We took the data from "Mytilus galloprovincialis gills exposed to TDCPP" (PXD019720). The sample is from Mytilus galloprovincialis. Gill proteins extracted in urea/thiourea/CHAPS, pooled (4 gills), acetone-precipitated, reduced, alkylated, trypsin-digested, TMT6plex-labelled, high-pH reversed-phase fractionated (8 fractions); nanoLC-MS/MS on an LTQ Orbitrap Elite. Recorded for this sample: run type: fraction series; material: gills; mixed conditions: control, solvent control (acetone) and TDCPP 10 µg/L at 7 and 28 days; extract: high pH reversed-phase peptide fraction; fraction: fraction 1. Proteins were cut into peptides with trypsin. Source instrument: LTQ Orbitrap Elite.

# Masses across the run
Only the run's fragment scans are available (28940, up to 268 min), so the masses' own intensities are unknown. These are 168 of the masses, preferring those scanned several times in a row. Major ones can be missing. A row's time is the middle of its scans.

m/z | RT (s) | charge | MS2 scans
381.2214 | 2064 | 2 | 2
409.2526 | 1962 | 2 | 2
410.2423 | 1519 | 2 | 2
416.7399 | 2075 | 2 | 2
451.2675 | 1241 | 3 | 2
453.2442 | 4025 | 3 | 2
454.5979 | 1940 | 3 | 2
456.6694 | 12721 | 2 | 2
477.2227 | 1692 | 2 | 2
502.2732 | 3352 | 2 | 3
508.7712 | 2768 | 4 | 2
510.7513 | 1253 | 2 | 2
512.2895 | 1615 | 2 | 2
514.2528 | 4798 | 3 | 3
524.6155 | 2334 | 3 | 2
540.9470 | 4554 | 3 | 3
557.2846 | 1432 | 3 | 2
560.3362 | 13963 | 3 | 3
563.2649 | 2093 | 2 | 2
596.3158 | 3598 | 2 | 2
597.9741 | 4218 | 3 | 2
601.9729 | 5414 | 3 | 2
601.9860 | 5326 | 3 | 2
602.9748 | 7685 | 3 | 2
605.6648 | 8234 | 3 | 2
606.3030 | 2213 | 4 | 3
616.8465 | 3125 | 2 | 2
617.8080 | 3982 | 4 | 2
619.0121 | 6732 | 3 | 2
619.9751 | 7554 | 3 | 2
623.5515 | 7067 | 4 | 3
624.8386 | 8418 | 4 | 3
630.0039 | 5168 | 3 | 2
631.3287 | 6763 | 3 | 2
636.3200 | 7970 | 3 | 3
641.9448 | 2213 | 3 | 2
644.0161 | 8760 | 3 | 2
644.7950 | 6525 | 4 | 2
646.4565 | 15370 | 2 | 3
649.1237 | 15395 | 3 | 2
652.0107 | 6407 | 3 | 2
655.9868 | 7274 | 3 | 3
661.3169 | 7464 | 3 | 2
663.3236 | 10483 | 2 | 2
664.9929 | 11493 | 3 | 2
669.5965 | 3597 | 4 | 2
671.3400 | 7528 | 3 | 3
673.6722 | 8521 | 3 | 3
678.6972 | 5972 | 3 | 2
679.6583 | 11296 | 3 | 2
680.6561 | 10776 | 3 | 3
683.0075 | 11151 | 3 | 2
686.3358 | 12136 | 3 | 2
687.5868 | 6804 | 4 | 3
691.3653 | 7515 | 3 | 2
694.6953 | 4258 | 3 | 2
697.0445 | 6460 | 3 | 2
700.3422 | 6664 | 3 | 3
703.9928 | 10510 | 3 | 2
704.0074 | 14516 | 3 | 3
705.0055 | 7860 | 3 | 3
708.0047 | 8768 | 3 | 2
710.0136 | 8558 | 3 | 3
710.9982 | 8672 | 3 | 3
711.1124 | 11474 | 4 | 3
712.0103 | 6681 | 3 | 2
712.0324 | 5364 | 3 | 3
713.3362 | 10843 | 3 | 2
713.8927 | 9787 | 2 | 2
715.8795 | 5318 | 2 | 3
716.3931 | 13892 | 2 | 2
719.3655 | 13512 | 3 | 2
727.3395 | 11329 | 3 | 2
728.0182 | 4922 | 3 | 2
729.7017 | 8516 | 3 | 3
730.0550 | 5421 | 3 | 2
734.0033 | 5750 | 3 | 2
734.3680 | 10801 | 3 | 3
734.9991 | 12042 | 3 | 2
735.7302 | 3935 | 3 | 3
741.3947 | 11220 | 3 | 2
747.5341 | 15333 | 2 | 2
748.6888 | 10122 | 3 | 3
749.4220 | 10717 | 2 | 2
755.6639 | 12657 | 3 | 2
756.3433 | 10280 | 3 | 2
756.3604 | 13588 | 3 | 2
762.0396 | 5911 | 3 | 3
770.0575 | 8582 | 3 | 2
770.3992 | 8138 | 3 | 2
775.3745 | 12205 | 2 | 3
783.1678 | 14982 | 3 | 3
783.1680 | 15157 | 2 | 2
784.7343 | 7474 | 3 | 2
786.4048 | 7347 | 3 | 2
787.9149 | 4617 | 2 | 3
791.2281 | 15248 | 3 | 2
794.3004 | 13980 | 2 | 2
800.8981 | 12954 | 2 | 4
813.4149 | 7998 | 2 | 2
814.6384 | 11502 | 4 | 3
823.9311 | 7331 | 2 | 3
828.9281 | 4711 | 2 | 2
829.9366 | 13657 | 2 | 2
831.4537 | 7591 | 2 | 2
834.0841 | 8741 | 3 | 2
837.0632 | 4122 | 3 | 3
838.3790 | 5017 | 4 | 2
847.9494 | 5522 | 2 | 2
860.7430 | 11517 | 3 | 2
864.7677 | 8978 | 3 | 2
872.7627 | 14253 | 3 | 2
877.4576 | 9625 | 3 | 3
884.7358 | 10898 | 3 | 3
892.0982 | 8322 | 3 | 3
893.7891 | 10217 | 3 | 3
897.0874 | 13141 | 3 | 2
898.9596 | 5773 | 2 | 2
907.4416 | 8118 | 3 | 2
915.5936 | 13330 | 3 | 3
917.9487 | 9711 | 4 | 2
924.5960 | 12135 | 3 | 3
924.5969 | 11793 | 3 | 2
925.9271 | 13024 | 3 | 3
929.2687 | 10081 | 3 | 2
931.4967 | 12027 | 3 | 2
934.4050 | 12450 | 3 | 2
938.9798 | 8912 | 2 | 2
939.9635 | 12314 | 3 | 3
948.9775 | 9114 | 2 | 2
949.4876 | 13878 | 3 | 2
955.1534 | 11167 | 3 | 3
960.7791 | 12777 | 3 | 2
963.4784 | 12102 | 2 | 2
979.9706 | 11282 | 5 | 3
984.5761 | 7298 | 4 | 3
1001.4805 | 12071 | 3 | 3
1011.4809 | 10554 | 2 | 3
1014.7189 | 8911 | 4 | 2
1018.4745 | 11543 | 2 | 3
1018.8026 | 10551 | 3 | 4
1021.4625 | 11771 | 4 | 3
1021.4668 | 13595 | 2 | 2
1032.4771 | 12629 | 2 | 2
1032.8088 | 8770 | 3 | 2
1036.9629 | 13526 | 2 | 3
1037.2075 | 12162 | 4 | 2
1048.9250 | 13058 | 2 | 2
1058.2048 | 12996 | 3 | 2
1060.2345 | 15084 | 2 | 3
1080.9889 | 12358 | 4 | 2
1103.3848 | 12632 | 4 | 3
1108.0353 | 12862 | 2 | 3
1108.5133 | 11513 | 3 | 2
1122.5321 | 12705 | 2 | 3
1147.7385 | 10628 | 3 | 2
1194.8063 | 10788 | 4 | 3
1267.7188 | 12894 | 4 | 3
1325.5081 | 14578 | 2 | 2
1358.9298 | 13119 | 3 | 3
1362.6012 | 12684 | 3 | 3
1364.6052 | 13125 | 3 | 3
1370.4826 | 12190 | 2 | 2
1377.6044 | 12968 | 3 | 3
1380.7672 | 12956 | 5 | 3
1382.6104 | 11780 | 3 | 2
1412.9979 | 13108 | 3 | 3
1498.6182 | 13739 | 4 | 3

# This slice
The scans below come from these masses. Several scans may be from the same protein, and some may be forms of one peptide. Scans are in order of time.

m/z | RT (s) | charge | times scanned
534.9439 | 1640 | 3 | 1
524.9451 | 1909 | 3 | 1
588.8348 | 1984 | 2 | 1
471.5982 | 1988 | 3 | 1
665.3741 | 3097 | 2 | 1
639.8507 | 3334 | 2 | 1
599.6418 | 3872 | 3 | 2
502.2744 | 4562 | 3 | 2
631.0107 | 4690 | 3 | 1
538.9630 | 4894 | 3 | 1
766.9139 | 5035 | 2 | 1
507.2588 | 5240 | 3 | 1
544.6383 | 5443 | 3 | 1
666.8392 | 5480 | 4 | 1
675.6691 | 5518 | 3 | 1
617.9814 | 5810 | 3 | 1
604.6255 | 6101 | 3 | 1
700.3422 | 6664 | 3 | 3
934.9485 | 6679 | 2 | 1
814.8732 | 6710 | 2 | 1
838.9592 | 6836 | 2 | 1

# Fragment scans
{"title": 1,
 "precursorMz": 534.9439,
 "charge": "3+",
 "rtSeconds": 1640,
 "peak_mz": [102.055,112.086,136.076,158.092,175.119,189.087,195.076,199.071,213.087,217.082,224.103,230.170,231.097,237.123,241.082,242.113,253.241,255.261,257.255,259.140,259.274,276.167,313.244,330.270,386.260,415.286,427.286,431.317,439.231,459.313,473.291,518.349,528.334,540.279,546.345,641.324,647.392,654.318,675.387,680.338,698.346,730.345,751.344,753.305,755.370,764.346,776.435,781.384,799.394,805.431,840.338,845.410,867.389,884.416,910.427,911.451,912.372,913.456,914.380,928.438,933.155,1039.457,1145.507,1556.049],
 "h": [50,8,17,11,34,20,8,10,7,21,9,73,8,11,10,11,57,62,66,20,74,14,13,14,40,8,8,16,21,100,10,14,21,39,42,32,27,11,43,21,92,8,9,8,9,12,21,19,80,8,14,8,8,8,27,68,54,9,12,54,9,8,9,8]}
Candidate: TK(+229.16)SEETGTTYTR (confidence 99%)
Protein: Short-chain collagen C4-like (MGAL_10B064882, A0A8B6DAM8)
Peak identities: immonium E (102.055) | immonium R-NH3 (112.086) | immonium Y (136.076) | y_1-NH3+ (158.092) | y_1+ (175.119) | internal-SE-CO (189.087) | internal-SE-H2O (199.071) | internal-ET-H2O (213.087) | internal-SE (217.082) | tag ion (230.170) | internal-ET (231.097) | y_2-NH3+ (259.140) | y_2+ (276.167) | a_2+ (431.317) | y_3+ (439.231) | b_2+ (459.313) | a_3+ (518.349) | b_3-H2O+ (528.334) | y_4+ (540.279) | b_3+ (546.345) | y_5+ (641.324) | a_4+ (647.392) | b_4+ (675.387) | y_6-H2O+ (680.338) | y_6+ (698.346) | y_7-H2O+ (781.384) | y_7+ (799.394) | y_8-H2O+ (910.427) | y_8+ (928.438)

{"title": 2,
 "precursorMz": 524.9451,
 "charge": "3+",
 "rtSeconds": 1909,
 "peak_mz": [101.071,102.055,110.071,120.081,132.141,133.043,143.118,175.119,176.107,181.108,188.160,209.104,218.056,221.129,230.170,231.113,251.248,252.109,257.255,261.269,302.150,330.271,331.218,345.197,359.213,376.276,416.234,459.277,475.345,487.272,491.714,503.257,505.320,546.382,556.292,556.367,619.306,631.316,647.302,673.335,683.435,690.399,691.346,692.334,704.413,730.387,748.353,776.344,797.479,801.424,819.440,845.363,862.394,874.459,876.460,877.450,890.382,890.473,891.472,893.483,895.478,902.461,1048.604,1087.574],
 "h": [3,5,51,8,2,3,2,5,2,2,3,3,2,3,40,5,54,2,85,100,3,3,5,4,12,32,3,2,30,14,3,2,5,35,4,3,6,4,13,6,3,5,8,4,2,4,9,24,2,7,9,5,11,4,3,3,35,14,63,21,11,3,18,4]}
Candidate: (+229.16)-EQC(+57.02)ENHAVK(+229.16) (confidence 99%)
Protein: Short-chain collagen C4-like (MGAL_10B064882, A0A8B6DAM8)
Peak identities: immonium Q (101.071) | immonium E (102.055) | immonium H (110.071) | immonium C(cam) (133.043) | tag ion (230.170) | a_1+ (331.218) | b_1+ (359.213) | y_1+ (376.276) | a_2+ (459.277) | y_2+ (475.345) | b_2+ (487.272) | y_3+ (546.382) | a_3+ (619.306) | b_3+ (647.302) | y_4+ (683.435) | a_4+ (748.353) | b_4+ (776.344) | y_5+ (797.479) | a_5+ (862.394) | b_5+ (890.382)

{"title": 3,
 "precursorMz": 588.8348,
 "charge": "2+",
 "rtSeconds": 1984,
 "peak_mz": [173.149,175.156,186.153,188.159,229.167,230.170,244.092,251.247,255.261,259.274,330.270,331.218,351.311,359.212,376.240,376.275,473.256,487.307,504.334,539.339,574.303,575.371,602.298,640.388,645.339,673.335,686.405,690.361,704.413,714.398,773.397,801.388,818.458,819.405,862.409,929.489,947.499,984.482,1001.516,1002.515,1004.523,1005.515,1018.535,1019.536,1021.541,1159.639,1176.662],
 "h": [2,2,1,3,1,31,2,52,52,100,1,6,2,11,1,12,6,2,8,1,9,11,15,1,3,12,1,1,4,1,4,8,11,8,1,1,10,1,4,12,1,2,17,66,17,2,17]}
Candidate: (+229.16)-QDEAAGK(+229.16) (confidence 30%)
Protein: Uncharacterized protein (MGAL_10B043055, A0A8B6FSN8), if the peptide is right
Peak identities: tag ion (230.170) | y_1+ (376.275) | b_2+ (473.256) | y_3-NH3+ (487.307) | y_3+ (504.334) | a_3+ (574.303) | y_4+ (575.371) | b_3+ (602.298) | a_4+ (645.339) | b_4+ (673.335) | y_5-H2O+ (686.405) | y_5+ (704.413) | a_6+ (773.397) | b_6+ (801.388) | prec+ (1176.662)

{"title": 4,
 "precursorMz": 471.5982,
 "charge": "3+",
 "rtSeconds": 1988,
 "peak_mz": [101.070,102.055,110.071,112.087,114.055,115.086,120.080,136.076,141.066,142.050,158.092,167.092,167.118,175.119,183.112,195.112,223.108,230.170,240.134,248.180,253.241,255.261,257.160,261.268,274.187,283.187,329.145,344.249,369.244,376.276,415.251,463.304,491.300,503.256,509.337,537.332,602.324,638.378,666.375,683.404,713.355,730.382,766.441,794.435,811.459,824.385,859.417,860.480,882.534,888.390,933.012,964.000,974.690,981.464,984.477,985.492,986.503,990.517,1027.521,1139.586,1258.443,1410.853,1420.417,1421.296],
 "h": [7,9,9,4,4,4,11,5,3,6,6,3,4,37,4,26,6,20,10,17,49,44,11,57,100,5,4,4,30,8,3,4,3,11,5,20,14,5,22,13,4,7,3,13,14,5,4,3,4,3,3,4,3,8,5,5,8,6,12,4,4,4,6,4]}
Candidate: (+229.16)-RPAEQVNDVR (confidence 99%)
Protein: a variant or close relative of Uncharacterized protein (MGAL_10B004626, A0A8B6GXC9)
Peak identities: immonium Q (101.070) | immonium E (102.055) | immonium R-NH3 (112.087) | y_1-NH3+ (158.092) | y_1+ (175.119) | y_3++ (195.112) | tag ion (230.170) | y_2-NH3+ (257.160) | y_2+ (274.187) | internal-AEQ (329.145) | y_4+ (503.256) | b_3-NH3+ (537.332) | y_5+ (602.324) | b_4-NH3+ (666.375) | b_4+ (683.404) | y_6-NH3+ (713.355) | y_6+ (730.382) | b_5-NH3+ (794.435) | b_5+ (811.459) | y_7+ (859.417) | y_9+ (1027.521)

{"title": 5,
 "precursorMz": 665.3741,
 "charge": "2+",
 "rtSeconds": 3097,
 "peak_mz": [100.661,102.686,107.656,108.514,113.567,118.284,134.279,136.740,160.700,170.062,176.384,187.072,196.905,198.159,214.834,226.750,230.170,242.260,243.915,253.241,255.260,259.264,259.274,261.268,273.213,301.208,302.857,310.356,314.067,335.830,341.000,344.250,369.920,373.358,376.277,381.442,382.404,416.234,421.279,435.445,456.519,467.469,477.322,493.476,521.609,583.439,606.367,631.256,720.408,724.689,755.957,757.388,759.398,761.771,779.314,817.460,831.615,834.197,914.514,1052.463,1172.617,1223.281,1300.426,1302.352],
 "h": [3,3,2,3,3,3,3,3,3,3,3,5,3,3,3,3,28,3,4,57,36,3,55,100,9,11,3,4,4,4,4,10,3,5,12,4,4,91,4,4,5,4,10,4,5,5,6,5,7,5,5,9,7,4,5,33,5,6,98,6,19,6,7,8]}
Candidate: (+229.16)-ADPPNETK(+229.16) (confidence 99%)
Protein: Alpha-D-galactose-binding lectin (B3EWR1)
Peak identities: tag ion (230.170) | a_1+ (273.213) | b_1+ (301.208) | y_1+ (376.277) | b_2+ (416.234) | y_2+ (477.322) | y_3+ (606.367) | y_4+ (720.408) | y_5+ (817.460) | y_6+ (914.514)

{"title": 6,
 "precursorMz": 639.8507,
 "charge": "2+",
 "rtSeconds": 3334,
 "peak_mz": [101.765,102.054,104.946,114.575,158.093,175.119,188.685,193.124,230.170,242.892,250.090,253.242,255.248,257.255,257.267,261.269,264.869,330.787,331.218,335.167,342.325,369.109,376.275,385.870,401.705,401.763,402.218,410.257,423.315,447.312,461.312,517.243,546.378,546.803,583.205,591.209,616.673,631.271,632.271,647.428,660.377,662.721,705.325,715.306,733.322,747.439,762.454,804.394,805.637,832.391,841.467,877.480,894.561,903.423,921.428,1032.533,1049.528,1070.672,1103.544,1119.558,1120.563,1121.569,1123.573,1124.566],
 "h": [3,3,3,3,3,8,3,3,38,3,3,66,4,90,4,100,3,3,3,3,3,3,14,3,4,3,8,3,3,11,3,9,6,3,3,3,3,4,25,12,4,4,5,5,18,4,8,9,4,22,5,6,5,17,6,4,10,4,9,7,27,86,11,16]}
Candidate: (+229.16)-GDDDTVAK(+229.16) (confidence 99%)
Protein: Mitochondria-eating protein C-terminal domain-containing protein (MGAL_10B048980, A0A8B6BW48)
Peak identities: tag ion (230.170) | y_1+ (376.275) | b_2+ (402.218) | y_2+ (447.312) | b_3+ (517.243) | y_3+ (546.378) | b_4+ (632.271) | y_4+ (647.428) | a_5+ (705.325) | b_5-H2O+ (715.306) | b_5+ (733.322) | y_5+ (762.454) | a_6+ (804.394) | b_6+ (832.391) | y_6+ (877.480) | b_7+ (903.423)

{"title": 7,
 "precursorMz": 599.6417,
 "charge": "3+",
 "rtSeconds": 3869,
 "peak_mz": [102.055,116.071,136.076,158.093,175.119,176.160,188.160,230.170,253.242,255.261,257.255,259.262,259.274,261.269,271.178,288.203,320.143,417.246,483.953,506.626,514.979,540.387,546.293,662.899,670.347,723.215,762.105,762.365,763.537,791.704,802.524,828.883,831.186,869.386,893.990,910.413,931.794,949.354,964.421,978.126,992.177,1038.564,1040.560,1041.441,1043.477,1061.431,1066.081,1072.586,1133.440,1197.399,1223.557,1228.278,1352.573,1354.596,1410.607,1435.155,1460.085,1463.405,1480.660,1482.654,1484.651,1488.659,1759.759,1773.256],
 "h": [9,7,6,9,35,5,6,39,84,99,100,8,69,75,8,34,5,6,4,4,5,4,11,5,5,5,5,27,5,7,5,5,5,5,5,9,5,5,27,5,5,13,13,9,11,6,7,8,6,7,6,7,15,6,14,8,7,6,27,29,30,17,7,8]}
Candidate: (+229.16)-MK(+229.16)DSDSEEELR (confidence 50%); else (+229.16)-MK(+229.16)DSDSEEEIR (confidence 50%)
These differ only by I and L, which have the same mass.
Protein: Sulfhydryl light chain (MGAL_10B062531, A0A8B6FVU8)
Peak identities for the first candidate: immonium E (102.055) | y_1-NH3+ (158.093) | y_1+ (175.119) | tag ion (230.170) | y_2-NH3+ (271.178) | y_2+ (288.203) | y_3+ (417.246) | y_4+ (546.293) | y_6+ (762.365) | y_8+ (964.421) | y_9-H2O+ (1061.431)

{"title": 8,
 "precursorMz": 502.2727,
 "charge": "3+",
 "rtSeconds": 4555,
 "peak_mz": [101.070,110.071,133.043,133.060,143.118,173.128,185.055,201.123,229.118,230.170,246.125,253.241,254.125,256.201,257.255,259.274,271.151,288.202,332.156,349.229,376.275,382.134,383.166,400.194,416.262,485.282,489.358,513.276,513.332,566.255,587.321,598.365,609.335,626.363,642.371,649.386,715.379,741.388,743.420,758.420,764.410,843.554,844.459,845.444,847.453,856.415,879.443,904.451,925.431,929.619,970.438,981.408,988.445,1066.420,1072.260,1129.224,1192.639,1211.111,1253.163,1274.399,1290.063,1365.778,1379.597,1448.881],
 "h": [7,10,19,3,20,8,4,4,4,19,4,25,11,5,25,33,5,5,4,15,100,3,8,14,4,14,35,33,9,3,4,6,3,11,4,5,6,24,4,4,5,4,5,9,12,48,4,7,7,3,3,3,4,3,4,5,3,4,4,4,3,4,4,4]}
Candidate: NREILDDC(+57.02)IK(+229.16) (confidence 99%)
Protein: Programmed cell death 6-interacting protein (MGAL_10B068196, A0A8B6D9E3)
Peak identities: immonium C(cam) (133.043) | internal-LD-CO (201.123) | internal-LD (229.118) | tag ion (230.170) | b_2-NH3+ (254.125) | b_2+ (271.151) | y_1+ (376.275) | b_3-NH3+ (383.166) | b_3+ (400.194) | a_4+ (485.282) | y_2+ (489.358) | b_4+ (513.276) | a_5+ (598.365) | b_5-NH3+ (609.335) | b_5+ (626.363) | y_3+ (649.386) | b_6+ (741.388) | y_4+ (764.410) | b_7+ (856.415) | y_5+ (879.443)

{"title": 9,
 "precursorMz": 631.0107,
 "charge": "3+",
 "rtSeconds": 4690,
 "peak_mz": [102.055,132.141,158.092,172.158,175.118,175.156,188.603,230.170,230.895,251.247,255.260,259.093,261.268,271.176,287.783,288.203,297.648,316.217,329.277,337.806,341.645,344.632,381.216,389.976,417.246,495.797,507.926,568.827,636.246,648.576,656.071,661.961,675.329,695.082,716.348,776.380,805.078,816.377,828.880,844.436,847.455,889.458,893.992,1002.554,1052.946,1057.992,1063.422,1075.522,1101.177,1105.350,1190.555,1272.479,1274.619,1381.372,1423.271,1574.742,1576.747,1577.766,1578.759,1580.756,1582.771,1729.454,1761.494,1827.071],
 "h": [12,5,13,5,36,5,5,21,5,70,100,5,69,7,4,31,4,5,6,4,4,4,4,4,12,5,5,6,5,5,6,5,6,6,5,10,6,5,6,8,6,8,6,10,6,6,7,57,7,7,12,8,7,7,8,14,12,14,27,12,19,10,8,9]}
Candidate: (+229.16)-NK(+229.16)DGEITEEELR (confidence 99%)
Protein: Reticulocalbin-3 (MGAL_10B092212B, A0A8B6GTM1)
Peak identities: immonium E (102.055) | y_1-NH3+ (158.092) | y_1+ (175.118) | tag ion (230.170) | y_2-NH3+ (271.176) | y_2+ (288.203) | a_1+ (316.217) | y_3+ (417.246) | y_5+ (675.329) | y_6+ (776.380) | y_7+ (889.458) | b_5+ (1002.554) | y_9+ (1075.522) | y_10+ (1190.555)

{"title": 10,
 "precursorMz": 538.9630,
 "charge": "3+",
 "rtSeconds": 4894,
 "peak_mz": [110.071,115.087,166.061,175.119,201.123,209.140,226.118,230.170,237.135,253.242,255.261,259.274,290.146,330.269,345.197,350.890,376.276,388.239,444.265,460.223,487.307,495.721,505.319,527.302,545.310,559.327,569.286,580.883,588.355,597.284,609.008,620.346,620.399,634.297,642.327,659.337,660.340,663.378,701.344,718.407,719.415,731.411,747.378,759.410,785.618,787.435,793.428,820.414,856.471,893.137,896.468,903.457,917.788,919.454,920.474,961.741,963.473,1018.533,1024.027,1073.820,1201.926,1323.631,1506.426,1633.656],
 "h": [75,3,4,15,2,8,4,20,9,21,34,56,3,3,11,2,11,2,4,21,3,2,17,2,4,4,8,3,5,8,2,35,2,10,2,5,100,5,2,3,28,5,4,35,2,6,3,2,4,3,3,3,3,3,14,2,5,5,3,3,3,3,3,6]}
Candidate: (+229.16)-DVTDVHVDEK(+229.16) (confidence 99%)
Protein: Uncharacterized protein (MGAL_10B026695, A0A8B6EWP1)
Peak identities: immonium H (110.071) | internal-VT (201.123) | internal-VH-CO (209.140) | tag ion (230.170) | internal-VH (237.135) | b_1+ (345.197) | y_1+ (376.276) | b_2+ (444.265) | y_2-H2O+ (487.307) | y_2+ (505.319) | b_3-H2O+ (527.302) | b_3+ (545.310) | y_3+ (620.346) | b_4-H2O+ (642.327) | b_4+ (660.340) | y_4+ (719.415) | a_5+ (731.411) | b_5+ (759.410) | y_5+ (856.471) | b_6+ (896.468)

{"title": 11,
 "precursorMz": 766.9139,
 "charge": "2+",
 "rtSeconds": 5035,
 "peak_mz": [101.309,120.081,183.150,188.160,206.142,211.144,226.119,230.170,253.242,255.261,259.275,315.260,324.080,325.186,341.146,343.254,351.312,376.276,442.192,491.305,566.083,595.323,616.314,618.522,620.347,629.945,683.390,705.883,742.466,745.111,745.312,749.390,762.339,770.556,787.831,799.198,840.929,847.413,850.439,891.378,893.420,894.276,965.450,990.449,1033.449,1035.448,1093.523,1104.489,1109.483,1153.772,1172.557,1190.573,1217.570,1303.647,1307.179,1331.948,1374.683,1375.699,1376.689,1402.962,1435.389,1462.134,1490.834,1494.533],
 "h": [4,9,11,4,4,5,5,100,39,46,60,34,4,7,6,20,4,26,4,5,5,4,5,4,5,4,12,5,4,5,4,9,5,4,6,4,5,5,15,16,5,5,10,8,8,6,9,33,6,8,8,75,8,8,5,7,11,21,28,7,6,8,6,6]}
Candidate: (+229.16)-LPQDTEEDK(+229.16) (confidence 99%)
Protein: Formimidoyltransferase-cyclodeaminase (MGAL_10B006279, A0A8B6BG81)
Peak identities: tag ion (230.170) | a_1+ (315.260) | internal-PQD (341.146) | b_1+ (343.254) | y_1+ (376.276) | internal-PQDT (442.192) | y_2+ (491.305) | y_3+ (620.347) | b_4+ (683.390) | y_4+ (749.390) | y_5+ (850.439) | y_7+ (1093.523) | y_8-H2O+ (1172.557) | y_8+ (1190.573)

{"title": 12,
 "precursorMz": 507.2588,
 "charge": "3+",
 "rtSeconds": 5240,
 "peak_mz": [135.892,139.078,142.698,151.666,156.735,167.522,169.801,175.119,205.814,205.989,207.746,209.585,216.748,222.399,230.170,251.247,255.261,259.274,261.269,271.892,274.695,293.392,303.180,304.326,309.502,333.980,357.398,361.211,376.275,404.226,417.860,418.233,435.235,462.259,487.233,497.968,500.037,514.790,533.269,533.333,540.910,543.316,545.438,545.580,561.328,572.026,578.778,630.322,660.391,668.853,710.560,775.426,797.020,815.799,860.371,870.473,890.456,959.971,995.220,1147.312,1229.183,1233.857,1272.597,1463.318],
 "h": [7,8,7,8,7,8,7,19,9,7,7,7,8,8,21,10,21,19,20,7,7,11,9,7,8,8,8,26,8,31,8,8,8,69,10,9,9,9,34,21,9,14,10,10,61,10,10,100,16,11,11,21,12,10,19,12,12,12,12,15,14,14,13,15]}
Candidate: (+229.16)-MTVVDDPETQR (confidence 99%)
Protein: Uncharacterized protein (MGAL_10B004626, A0A8B6GXC9)
Peak identities: y_1+ (175.119) | tag ion (230.170) | y_2+ (303.180) | b_1+ (361.211) | y_3+ (404.226) | b_2+ (462.259) | y_4+ (533.269) | a_3+ (533.333) | b_3-H2O+ (543.316) | b_3+ (561.328) | y_5+ (630.322) | b_4+ (660.391) | b_5+ (775.426) | y_7+ (860.371) | b_6+ (890.456)

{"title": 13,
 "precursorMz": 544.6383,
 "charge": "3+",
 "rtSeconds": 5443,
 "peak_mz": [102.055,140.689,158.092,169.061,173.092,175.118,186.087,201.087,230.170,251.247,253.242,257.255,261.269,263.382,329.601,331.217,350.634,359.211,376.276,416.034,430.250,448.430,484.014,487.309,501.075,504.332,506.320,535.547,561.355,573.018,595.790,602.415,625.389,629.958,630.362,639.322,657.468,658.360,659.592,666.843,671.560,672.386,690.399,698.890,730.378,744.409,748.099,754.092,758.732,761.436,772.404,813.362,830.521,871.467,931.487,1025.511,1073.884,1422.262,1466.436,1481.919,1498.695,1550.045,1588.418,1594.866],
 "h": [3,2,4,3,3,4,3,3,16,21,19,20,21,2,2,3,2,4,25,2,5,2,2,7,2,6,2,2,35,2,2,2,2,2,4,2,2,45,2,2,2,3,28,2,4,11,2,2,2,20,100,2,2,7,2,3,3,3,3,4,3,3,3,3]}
Candidate: (+229.16)-EADINVAEGQK(+229.16) (confidence 99%)
Protein: Band 7 domain-containing protein (MGAL_10B024861, A0A8B6C4D5)
Peak identities: immonium E (102.055) | internal-GQ-CO (158.092) | internal-AE-CO (173.092) | internal-GQ (186.087) | internal-AE (201.087) | tag ion (230.170) | a_1+ (331.217) | b_1+ (359.211) | y_1+ (376.276) | b_2+ (430.250) | y_2-NH3+ (487.309) | y_2+ (504.332) | y_3+ (561.355) | a_4+ (630.362) | b_4+ (658.360) | y_4-H2O+ (672.386) | y_4+ (690.399) | y_5-NH3+ (744.409) | y_5+ (761.436) | b_5+ (772.404) | b_6+ (871.467)

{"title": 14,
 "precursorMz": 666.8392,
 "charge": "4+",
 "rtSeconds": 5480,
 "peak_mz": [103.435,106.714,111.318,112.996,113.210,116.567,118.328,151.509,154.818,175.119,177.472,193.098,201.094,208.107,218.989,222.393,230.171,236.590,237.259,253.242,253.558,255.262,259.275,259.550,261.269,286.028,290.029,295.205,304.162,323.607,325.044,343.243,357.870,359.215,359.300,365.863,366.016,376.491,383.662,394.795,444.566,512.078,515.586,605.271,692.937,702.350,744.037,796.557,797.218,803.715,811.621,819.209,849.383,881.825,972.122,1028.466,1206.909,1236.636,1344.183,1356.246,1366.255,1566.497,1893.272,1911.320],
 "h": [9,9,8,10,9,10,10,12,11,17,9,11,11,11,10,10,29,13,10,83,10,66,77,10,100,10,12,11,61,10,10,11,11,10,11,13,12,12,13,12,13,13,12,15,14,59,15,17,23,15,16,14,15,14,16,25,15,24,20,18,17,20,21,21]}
Candidate: (+229.16)-EIDDPNDK(+229.16)K(+229.16)SDDWDER (confidence 90%)
Protein: Calnexin (MGAL_10B072032, A0A8B6F1Q0)
Peak identities: y_1+ (175.119) | y_3-H2O++ (201.094) | tag ion (230.171) | y_2+ (304.162) | b_1+ (359.215) | y_4+ (605.271) | b_4+ (702.350) | b_7+ (1028.466)

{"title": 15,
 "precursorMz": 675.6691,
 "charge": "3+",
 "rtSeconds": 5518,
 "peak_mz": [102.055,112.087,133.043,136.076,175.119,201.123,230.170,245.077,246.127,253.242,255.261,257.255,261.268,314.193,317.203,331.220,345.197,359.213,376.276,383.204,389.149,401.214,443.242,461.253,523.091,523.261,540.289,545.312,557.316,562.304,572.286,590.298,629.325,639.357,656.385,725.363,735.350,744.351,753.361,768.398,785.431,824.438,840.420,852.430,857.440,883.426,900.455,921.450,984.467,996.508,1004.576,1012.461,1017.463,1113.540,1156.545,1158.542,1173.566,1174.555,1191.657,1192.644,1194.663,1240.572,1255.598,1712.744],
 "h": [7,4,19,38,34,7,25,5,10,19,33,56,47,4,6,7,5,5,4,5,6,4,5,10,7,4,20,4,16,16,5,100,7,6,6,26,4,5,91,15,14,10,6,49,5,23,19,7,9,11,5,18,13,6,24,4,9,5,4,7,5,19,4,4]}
Candidate: (+229.16)-SGSEYVC(+57.02)IDEVPERR (confidence 99%)
Protein: Short-chain collagen C4-like (MGAL_10B064882, A0A8B6DAM8)
Peak identities: immonium E (102.055) | immonium R-NH3 (112.087) | immonium C(cam) (133.043) | immonium Y (136.076) | y_1+ (175.119) | tag ion (230.170) | internal-DE (245.077) | y_2-NH3+ (314.193) | b_1+ (317.203) | y_2+ (331.220) | internal-PER (383.204) | internal-C(+57.02)ID (389.149) | b_3-H2O+ (443.242) | b_3+ (461.253) | y_4-NH3+ (540.289) | y_4+ (557.316) | a_4+ (562.304) | b_4-H2O+ (572.286) | b_4+ (590.298) | y_5-NH3+ (639.357) | y_5+ (656.385) | a_5+ (725.363) | b_5-H2O+ (735.350) | b_5+ (753.361) | y_6-NH3+ (768.398) | y_6+ (785.431) | a_6+ (824.438) | b_6+ (852.430) | y_7-NH3+ (883.426) | y_7+ (900.455) | a_7+ (984.467) | y_8-NH3+ (996.508) | b_7+ (1012.461) | y_9-NH3+ (1156.545) | y_9+ (1173.566) | b_9+ (1240.572)

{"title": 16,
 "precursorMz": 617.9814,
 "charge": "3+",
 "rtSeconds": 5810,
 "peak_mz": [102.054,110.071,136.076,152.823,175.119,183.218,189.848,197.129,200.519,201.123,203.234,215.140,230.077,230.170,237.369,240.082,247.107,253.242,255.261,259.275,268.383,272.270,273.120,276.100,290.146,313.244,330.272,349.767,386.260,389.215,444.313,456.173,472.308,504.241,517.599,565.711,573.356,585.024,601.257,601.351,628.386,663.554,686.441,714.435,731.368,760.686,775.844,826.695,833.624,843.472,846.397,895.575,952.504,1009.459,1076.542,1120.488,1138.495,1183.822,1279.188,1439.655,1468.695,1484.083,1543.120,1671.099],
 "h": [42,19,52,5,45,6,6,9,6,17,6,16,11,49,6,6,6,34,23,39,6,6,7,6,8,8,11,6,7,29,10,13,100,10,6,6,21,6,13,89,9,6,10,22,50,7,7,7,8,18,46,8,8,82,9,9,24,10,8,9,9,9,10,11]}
Candidate: NK(+229.16)ELEYDLNDVDR (confidence 99%)
Protein: Centrosomal protein CEP135 (MGAL_10B079780, A0A8B6DNA3)
Peak identities: immonium E (102.054) | immonium Y (136.076) | y_1+ (175.119) | internal-ND (230.077) | tag ion (230.170) | y_2-NH3+ (273.120) | y_2+ (290.146) | y_3+ (389.215) | a_2+ (444.313) | b_2+ (472.308) | y_4+ (504.241) | a_3+ (573.356) | y_5-NH3+ (601.257) | b_3+ (601.351) | a_4+ (686.441) | b_4+ (714.435) | y_6+ (731.368) | b_5+ (843.472) | y_7+ (846.397) | y_8+ (1009.459) | y_9-H2O+ (1120.488) | y_9+ (1138.495)

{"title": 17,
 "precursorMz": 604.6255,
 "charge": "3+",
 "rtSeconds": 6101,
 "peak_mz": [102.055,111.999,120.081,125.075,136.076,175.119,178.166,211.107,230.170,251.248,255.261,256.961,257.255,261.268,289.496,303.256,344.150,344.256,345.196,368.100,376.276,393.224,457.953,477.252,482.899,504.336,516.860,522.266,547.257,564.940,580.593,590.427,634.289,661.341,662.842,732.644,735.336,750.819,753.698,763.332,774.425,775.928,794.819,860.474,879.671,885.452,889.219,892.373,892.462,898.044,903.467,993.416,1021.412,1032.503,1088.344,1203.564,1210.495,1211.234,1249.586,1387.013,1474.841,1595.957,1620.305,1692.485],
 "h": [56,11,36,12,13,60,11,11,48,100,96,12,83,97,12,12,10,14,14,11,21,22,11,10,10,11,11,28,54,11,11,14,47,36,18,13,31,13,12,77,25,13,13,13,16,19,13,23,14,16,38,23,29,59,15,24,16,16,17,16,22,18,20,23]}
Candidate: (+229.16)-DSDSEEEIREAFR (confidence 99%)
Protein: a variant or close relative of Sulfhydryl light chain (MGAL_10B062531, A0A8B6FVU8)
Peak identities: immonium E (102.055) | immonium F (120.081) | y_1+ (175.119) | tag ion (230.170) | b_1+ (345.196) | y_3+ (393.224) | y_4+ (522.266) | b_3+ (547.257) | b_4+ (634.289) | y_5-NH3+ (661.341) | a_5+ (735.336) | b_5+ (763.332) | y_6-NH3+ (774.425) | b_6+ (892.373) | y_7-NH3+ (903.467) | a_7+ (993.416) | b_7+ (1021.412) | y_8-NH3+ (1032.503)

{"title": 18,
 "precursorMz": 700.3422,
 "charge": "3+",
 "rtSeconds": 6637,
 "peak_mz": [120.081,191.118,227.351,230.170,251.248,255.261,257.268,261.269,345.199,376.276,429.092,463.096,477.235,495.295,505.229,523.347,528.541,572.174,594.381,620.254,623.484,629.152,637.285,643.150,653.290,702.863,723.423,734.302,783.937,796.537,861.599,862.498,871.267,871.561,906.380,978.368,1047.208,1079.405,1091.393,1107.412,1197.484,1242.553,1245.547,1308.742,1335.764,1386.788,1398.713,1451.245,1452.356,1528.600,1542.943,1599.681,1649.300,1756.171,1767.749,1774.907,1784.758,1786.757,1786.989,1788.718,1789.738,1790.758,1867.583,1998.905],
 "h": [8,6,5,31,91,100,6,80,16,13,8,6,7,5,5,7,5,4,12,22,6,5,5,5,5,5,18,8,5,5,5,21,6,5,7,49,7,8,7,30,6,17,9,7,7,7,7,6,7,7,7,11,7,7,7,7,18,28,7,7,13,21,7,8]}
Candidate: (+229.16)-DC(+57.02)DNEDELREAFK(+229.16) (confidence 99%)
Protein: Sulfhydryl light chain (MGAL_10B062531, A0A8B6FVU8)
Peak identities: immonium F (120.081) | tag ion (230.170) | b_1+ (345.199) | y_1+ (376.276) | a_2+ (477.235) | b_2+ (505.229) | y_2+ (523.347) | y_3+ (594.381) | b_3+ (620.254) | y_4+ (723.423) | b_4+ (734.302) | y_5-NH3+ (862.498) | b_6+ (978.368) | b_7+ (1107.412)

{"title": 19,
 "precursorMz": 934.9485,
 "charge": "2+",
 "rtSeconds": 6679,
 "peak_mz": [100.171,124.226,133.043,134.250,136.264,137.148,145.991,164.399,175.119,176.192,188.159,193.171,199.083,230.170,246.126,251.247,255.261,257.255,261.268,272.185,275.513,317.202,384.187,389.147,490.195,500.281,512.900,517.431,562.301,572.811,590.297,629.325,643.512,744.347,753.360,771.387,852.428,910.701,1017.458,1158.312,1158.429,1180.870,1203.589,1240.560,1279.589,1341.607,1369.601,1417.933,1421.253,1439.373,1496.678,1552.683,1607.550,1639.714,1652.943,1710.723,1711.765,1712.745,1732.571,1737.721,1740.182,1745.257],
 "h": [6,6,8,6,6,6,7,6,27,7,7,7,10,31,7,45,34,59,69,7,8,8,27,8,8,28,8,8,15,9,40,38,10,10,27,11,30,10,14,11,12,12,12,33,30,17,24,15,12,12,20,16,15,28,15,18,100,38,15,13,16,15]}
Against scan 15, the neutral mass is about 156.10 Da lighter. The peaks in common include scan 15's b_1+, b_4+, b_5+, b_6+, b_9+ and y_1+. Moved by the same mass: that scan's y_5+ to 500.281 (y_4+ here), y_6+ to 629.325 (y_5+ here), y_7+ to 744.347 (y_6+ here), y_9+ to 1017.458 (y_8+ here).
Candidate: (+229.16)-SGSEYVC(+57.02)IDEVPER (confidence 99%)
Protein: Short-chain collagen C4-like (MGAL_10B064882, A0A8B6DAM8)
Peak identities: immonium C(cam) (133.043) | y_1+ (175.119) | tag ion (230.170) | b_1+ (317.202) | y_3-NH3+ (384.187) | internal-C(+57.02)ID (389.147) | y_4+ (500.281) | a_4+ (562.301) | b_4+ (590.297) | y_5+ (629.325) | y_6+ (744.347) | b_5+ (753.360) | b_6+ (852.428) | y_8+ (1017.458) | b_9+ (1240.560) | y_10+ (1279.589) | a_10+ (1341.607) | b_10+ (1369.601) | y_13+ (1552.683)

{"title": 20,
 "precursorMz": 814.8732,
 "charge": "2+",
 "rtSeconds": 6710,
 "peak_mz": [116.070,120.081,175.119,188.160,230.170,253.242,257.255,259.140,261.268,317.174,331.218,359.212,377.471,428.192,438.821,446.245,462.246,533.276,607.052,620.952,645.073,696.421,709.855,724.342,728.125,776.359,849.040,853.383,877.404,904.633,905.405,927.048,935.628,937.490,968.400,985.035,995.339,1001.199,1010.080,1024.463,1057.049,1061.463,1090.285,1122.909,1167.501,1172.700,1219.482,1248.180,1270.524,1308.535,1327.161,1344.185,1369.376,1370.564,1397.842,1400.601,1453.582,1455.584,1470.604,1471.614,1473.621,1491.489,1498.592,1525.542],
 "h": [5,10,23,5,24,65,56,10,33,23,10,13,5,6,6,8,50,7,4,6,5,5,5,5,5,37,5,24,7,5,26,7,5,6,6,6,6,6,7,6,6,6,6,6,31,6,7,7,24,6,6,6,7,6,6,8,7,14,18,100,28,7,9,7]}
Candidate: (+229.16)-ESSQDEFDWTR (confidence 99%)
Protein: Uncharacterized protein (MGAL_10B032120, A0A8B6CYA5)
Peak identities: immonium F (120.081) | y_1+ (175.119) | tag ion (230.170) | y_2-NH3+ (259.140) | a_1+ (331.218) | b_1+ (359.212) | b_2+ (446.245) | y_3+ (462.246) | b_3+ (533.276) | y_5+ (724.342) | b_5+ (776.359) | y_6+ (853.383) | a_6+ (877.404) | b_6+ (905.405) | b_8+ (1167.501) | y_10+ (1270.524)

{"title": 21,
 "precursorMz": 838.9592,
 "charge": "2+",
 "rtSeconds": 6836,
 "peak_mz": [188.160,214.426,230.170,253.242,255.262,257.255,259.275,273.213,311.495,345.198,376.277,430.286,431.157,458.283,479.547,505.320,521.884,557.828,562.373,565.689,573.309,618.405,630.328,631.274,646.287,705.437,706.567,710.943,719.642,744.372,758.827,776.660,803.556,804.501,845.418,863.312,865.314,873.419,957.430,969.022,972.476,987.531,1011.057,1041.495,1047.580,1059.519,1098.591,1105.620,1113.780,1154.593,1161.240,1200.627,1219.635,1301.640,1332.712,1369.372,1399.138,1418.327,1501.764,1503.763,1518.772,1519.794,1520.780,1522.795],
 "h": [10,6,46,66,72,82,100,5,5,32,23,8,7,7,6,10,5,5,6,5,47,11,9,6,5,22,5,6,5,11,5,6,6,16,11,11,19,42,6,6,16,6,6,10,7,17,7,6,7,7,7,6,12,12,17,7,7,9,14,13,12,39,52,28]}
Candidate: (+229.16)-DIDGNEVSLEK(+229.16) (confidence 99%)
Protein: Glutathione peroxidase (I6SBG2)
Peak identities: tag ion (230.170) | b_1+ (345.198) | y_1+ (376.277) | a_2+ (430.286) | b_2+ (458.283) | y_2+ (505.320) | b_3+ (573.309) | y_3+ (618.405) | b_4+ (630.328) | y_4+ (705.437) | b_5+ (744.372) | y_5+ (804.501) | a_6+ (845.418) | b_6+ (873.419) | b_7+ (972.476) | b_8-H2O+ (1041.495) | y_7+ (1047.580) | b_8+ (1059.519) | b_9-H2O+ (1154.593) | y_9+ (1219.635) | b_10+ (1301.640) | y_10+ (1332.712)

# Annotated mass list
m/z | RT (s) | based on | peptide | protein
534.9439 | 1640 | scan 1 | TK(+229.16)SEETGTTYTR | Short-chain collagen C4-like (A0A8B6DAM8)
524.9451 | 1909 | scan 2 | (+229.16)-EQC(+57.02)ENHAVK(+229.16) | Short-chain collagen C4-like (A0A8B6DAM8)
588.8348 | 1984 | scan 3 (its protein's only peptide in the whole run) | (+229.16)-QDEAAGK(+229.16) (only a guess) | Uncharacterized protein (A0A8B6FSN8), if the peptide is right (rests on one peptide)
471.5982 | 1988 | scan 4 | (+229.16)-RPAEQVNDVR | a variant or close relative of Uncharacterized protein (A0A8B6GXC9)
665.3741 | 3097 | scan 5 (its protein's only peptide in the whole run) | (+229.16)-ADPPNETK(+229.16) | Alpha-D-galactose-binding lectin (B3EWR1) (rests on one peptide)
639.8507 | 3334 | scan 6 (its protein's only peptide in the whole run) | (+229.16)-GDDDTVAK(+229.16) | Mitochondria-eating protein C-terminal domain-containing protein (A0A8B6BW48) (rests on one peptide)
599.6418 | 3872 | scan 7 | (+229.16)-MK(+229.16)DSDSEEELR (I or L uncertain) | Sulfhydryl light chain (A0A8B6FVU8)
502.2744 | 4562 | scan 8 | NREILDDC(+57.02)IK(+229.16) | Programmed cell death 6-interacting protein (A0A8B6D9E3)
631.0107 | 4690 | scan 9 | (+229.16)-NK(+229.16)DGEITEEELR | Reticulocalbin-3 (A0A8B6GTM1)
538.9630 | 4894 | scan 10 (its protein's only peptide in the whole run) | (+229.16)-DVTDVHVDEK(+229.16) | Uncharacterized protein (A0A8B6EWP1) (rests on one peptide)
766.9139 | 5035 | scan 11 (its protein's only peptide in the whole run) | (+229.16)-LPQDTEEDK(+229.16) | Formimidoyltransferase-cyclodeaminase (A0A8B6BG81) (rests on one peptide)
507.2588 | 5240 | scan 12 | (+229.16)-MTVVDDPETQR | Uncharacterized protein (A0A8B6GXC9)
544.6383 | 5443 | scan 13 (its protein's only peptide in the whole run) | (+229.16)-EADINVAEGQK(+229.16) | Band 7 domain-containing protein (A0A8B6C4D5) (rests on one peptide)
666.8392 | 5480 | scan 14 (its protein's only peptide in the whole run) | (+229.16)-EIDDPNDK(+229.16)K(+229.16)SDDWDER | Calnexin (A0A8B6F1Q0) (rests on one peptide)
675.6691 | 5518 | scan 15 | (+229.16)-SGSEYVC(+57.02)IDEVPERR | Short-chain collagen C4-like (A0A8B6DAM8)
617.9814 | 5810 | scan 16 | NK(+229.16)ELEYDLNDVDR | Centrosomal protein CEP135 (A0A8B6DNA3)
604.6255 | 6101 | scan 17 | (+229.16)-DSDSEEEIREAFR | a variant or close relative of Sulfhydryl light chain (A0A8B6FVU8)
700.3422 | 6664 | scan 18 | (+229.16)-DC(+57.02)DNEDELREAFK(+229.16) | Sulfhydryl light chain (A0A8B6FVU8)
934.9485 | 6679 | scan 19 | (+229.16)-SGSEYVC(+57.02)IDEVPER | Short-chain collagen C4-like (A0A8B6DAM8)
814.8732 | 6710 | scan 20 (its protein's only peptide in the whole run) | (+229.16)-ESSQDEFDWTR | Uncharacterized protein (A0A8B6CYA5) (rests on one peptide)
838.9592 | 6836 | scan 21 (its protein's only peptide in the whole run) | (+229.16)-DIDGNEVSLEK(+229.16) | Glutathione peroxidase (I6SBG2) (rests on one peptide)

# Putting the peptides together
- Scans 1, 2, 15 and 19: 4 peptides of Short-chain collagen C4-like (MGAL_10B064882, A0A8B6DAM8). These scans cover residues 20-28, 44-55 and 180-194 of its 235 residues.
- Scans 4 and 12: 2 peptides of Uncharacterized protein (MGAL_10B004626, A0A8B6GXC9) or of its close relatives.
- Scans 7, 17 and 18: 3 peptides of Sulfhydryl light chain (MGAL_10B062531, A0A8B6FVU8) or of its close relatives.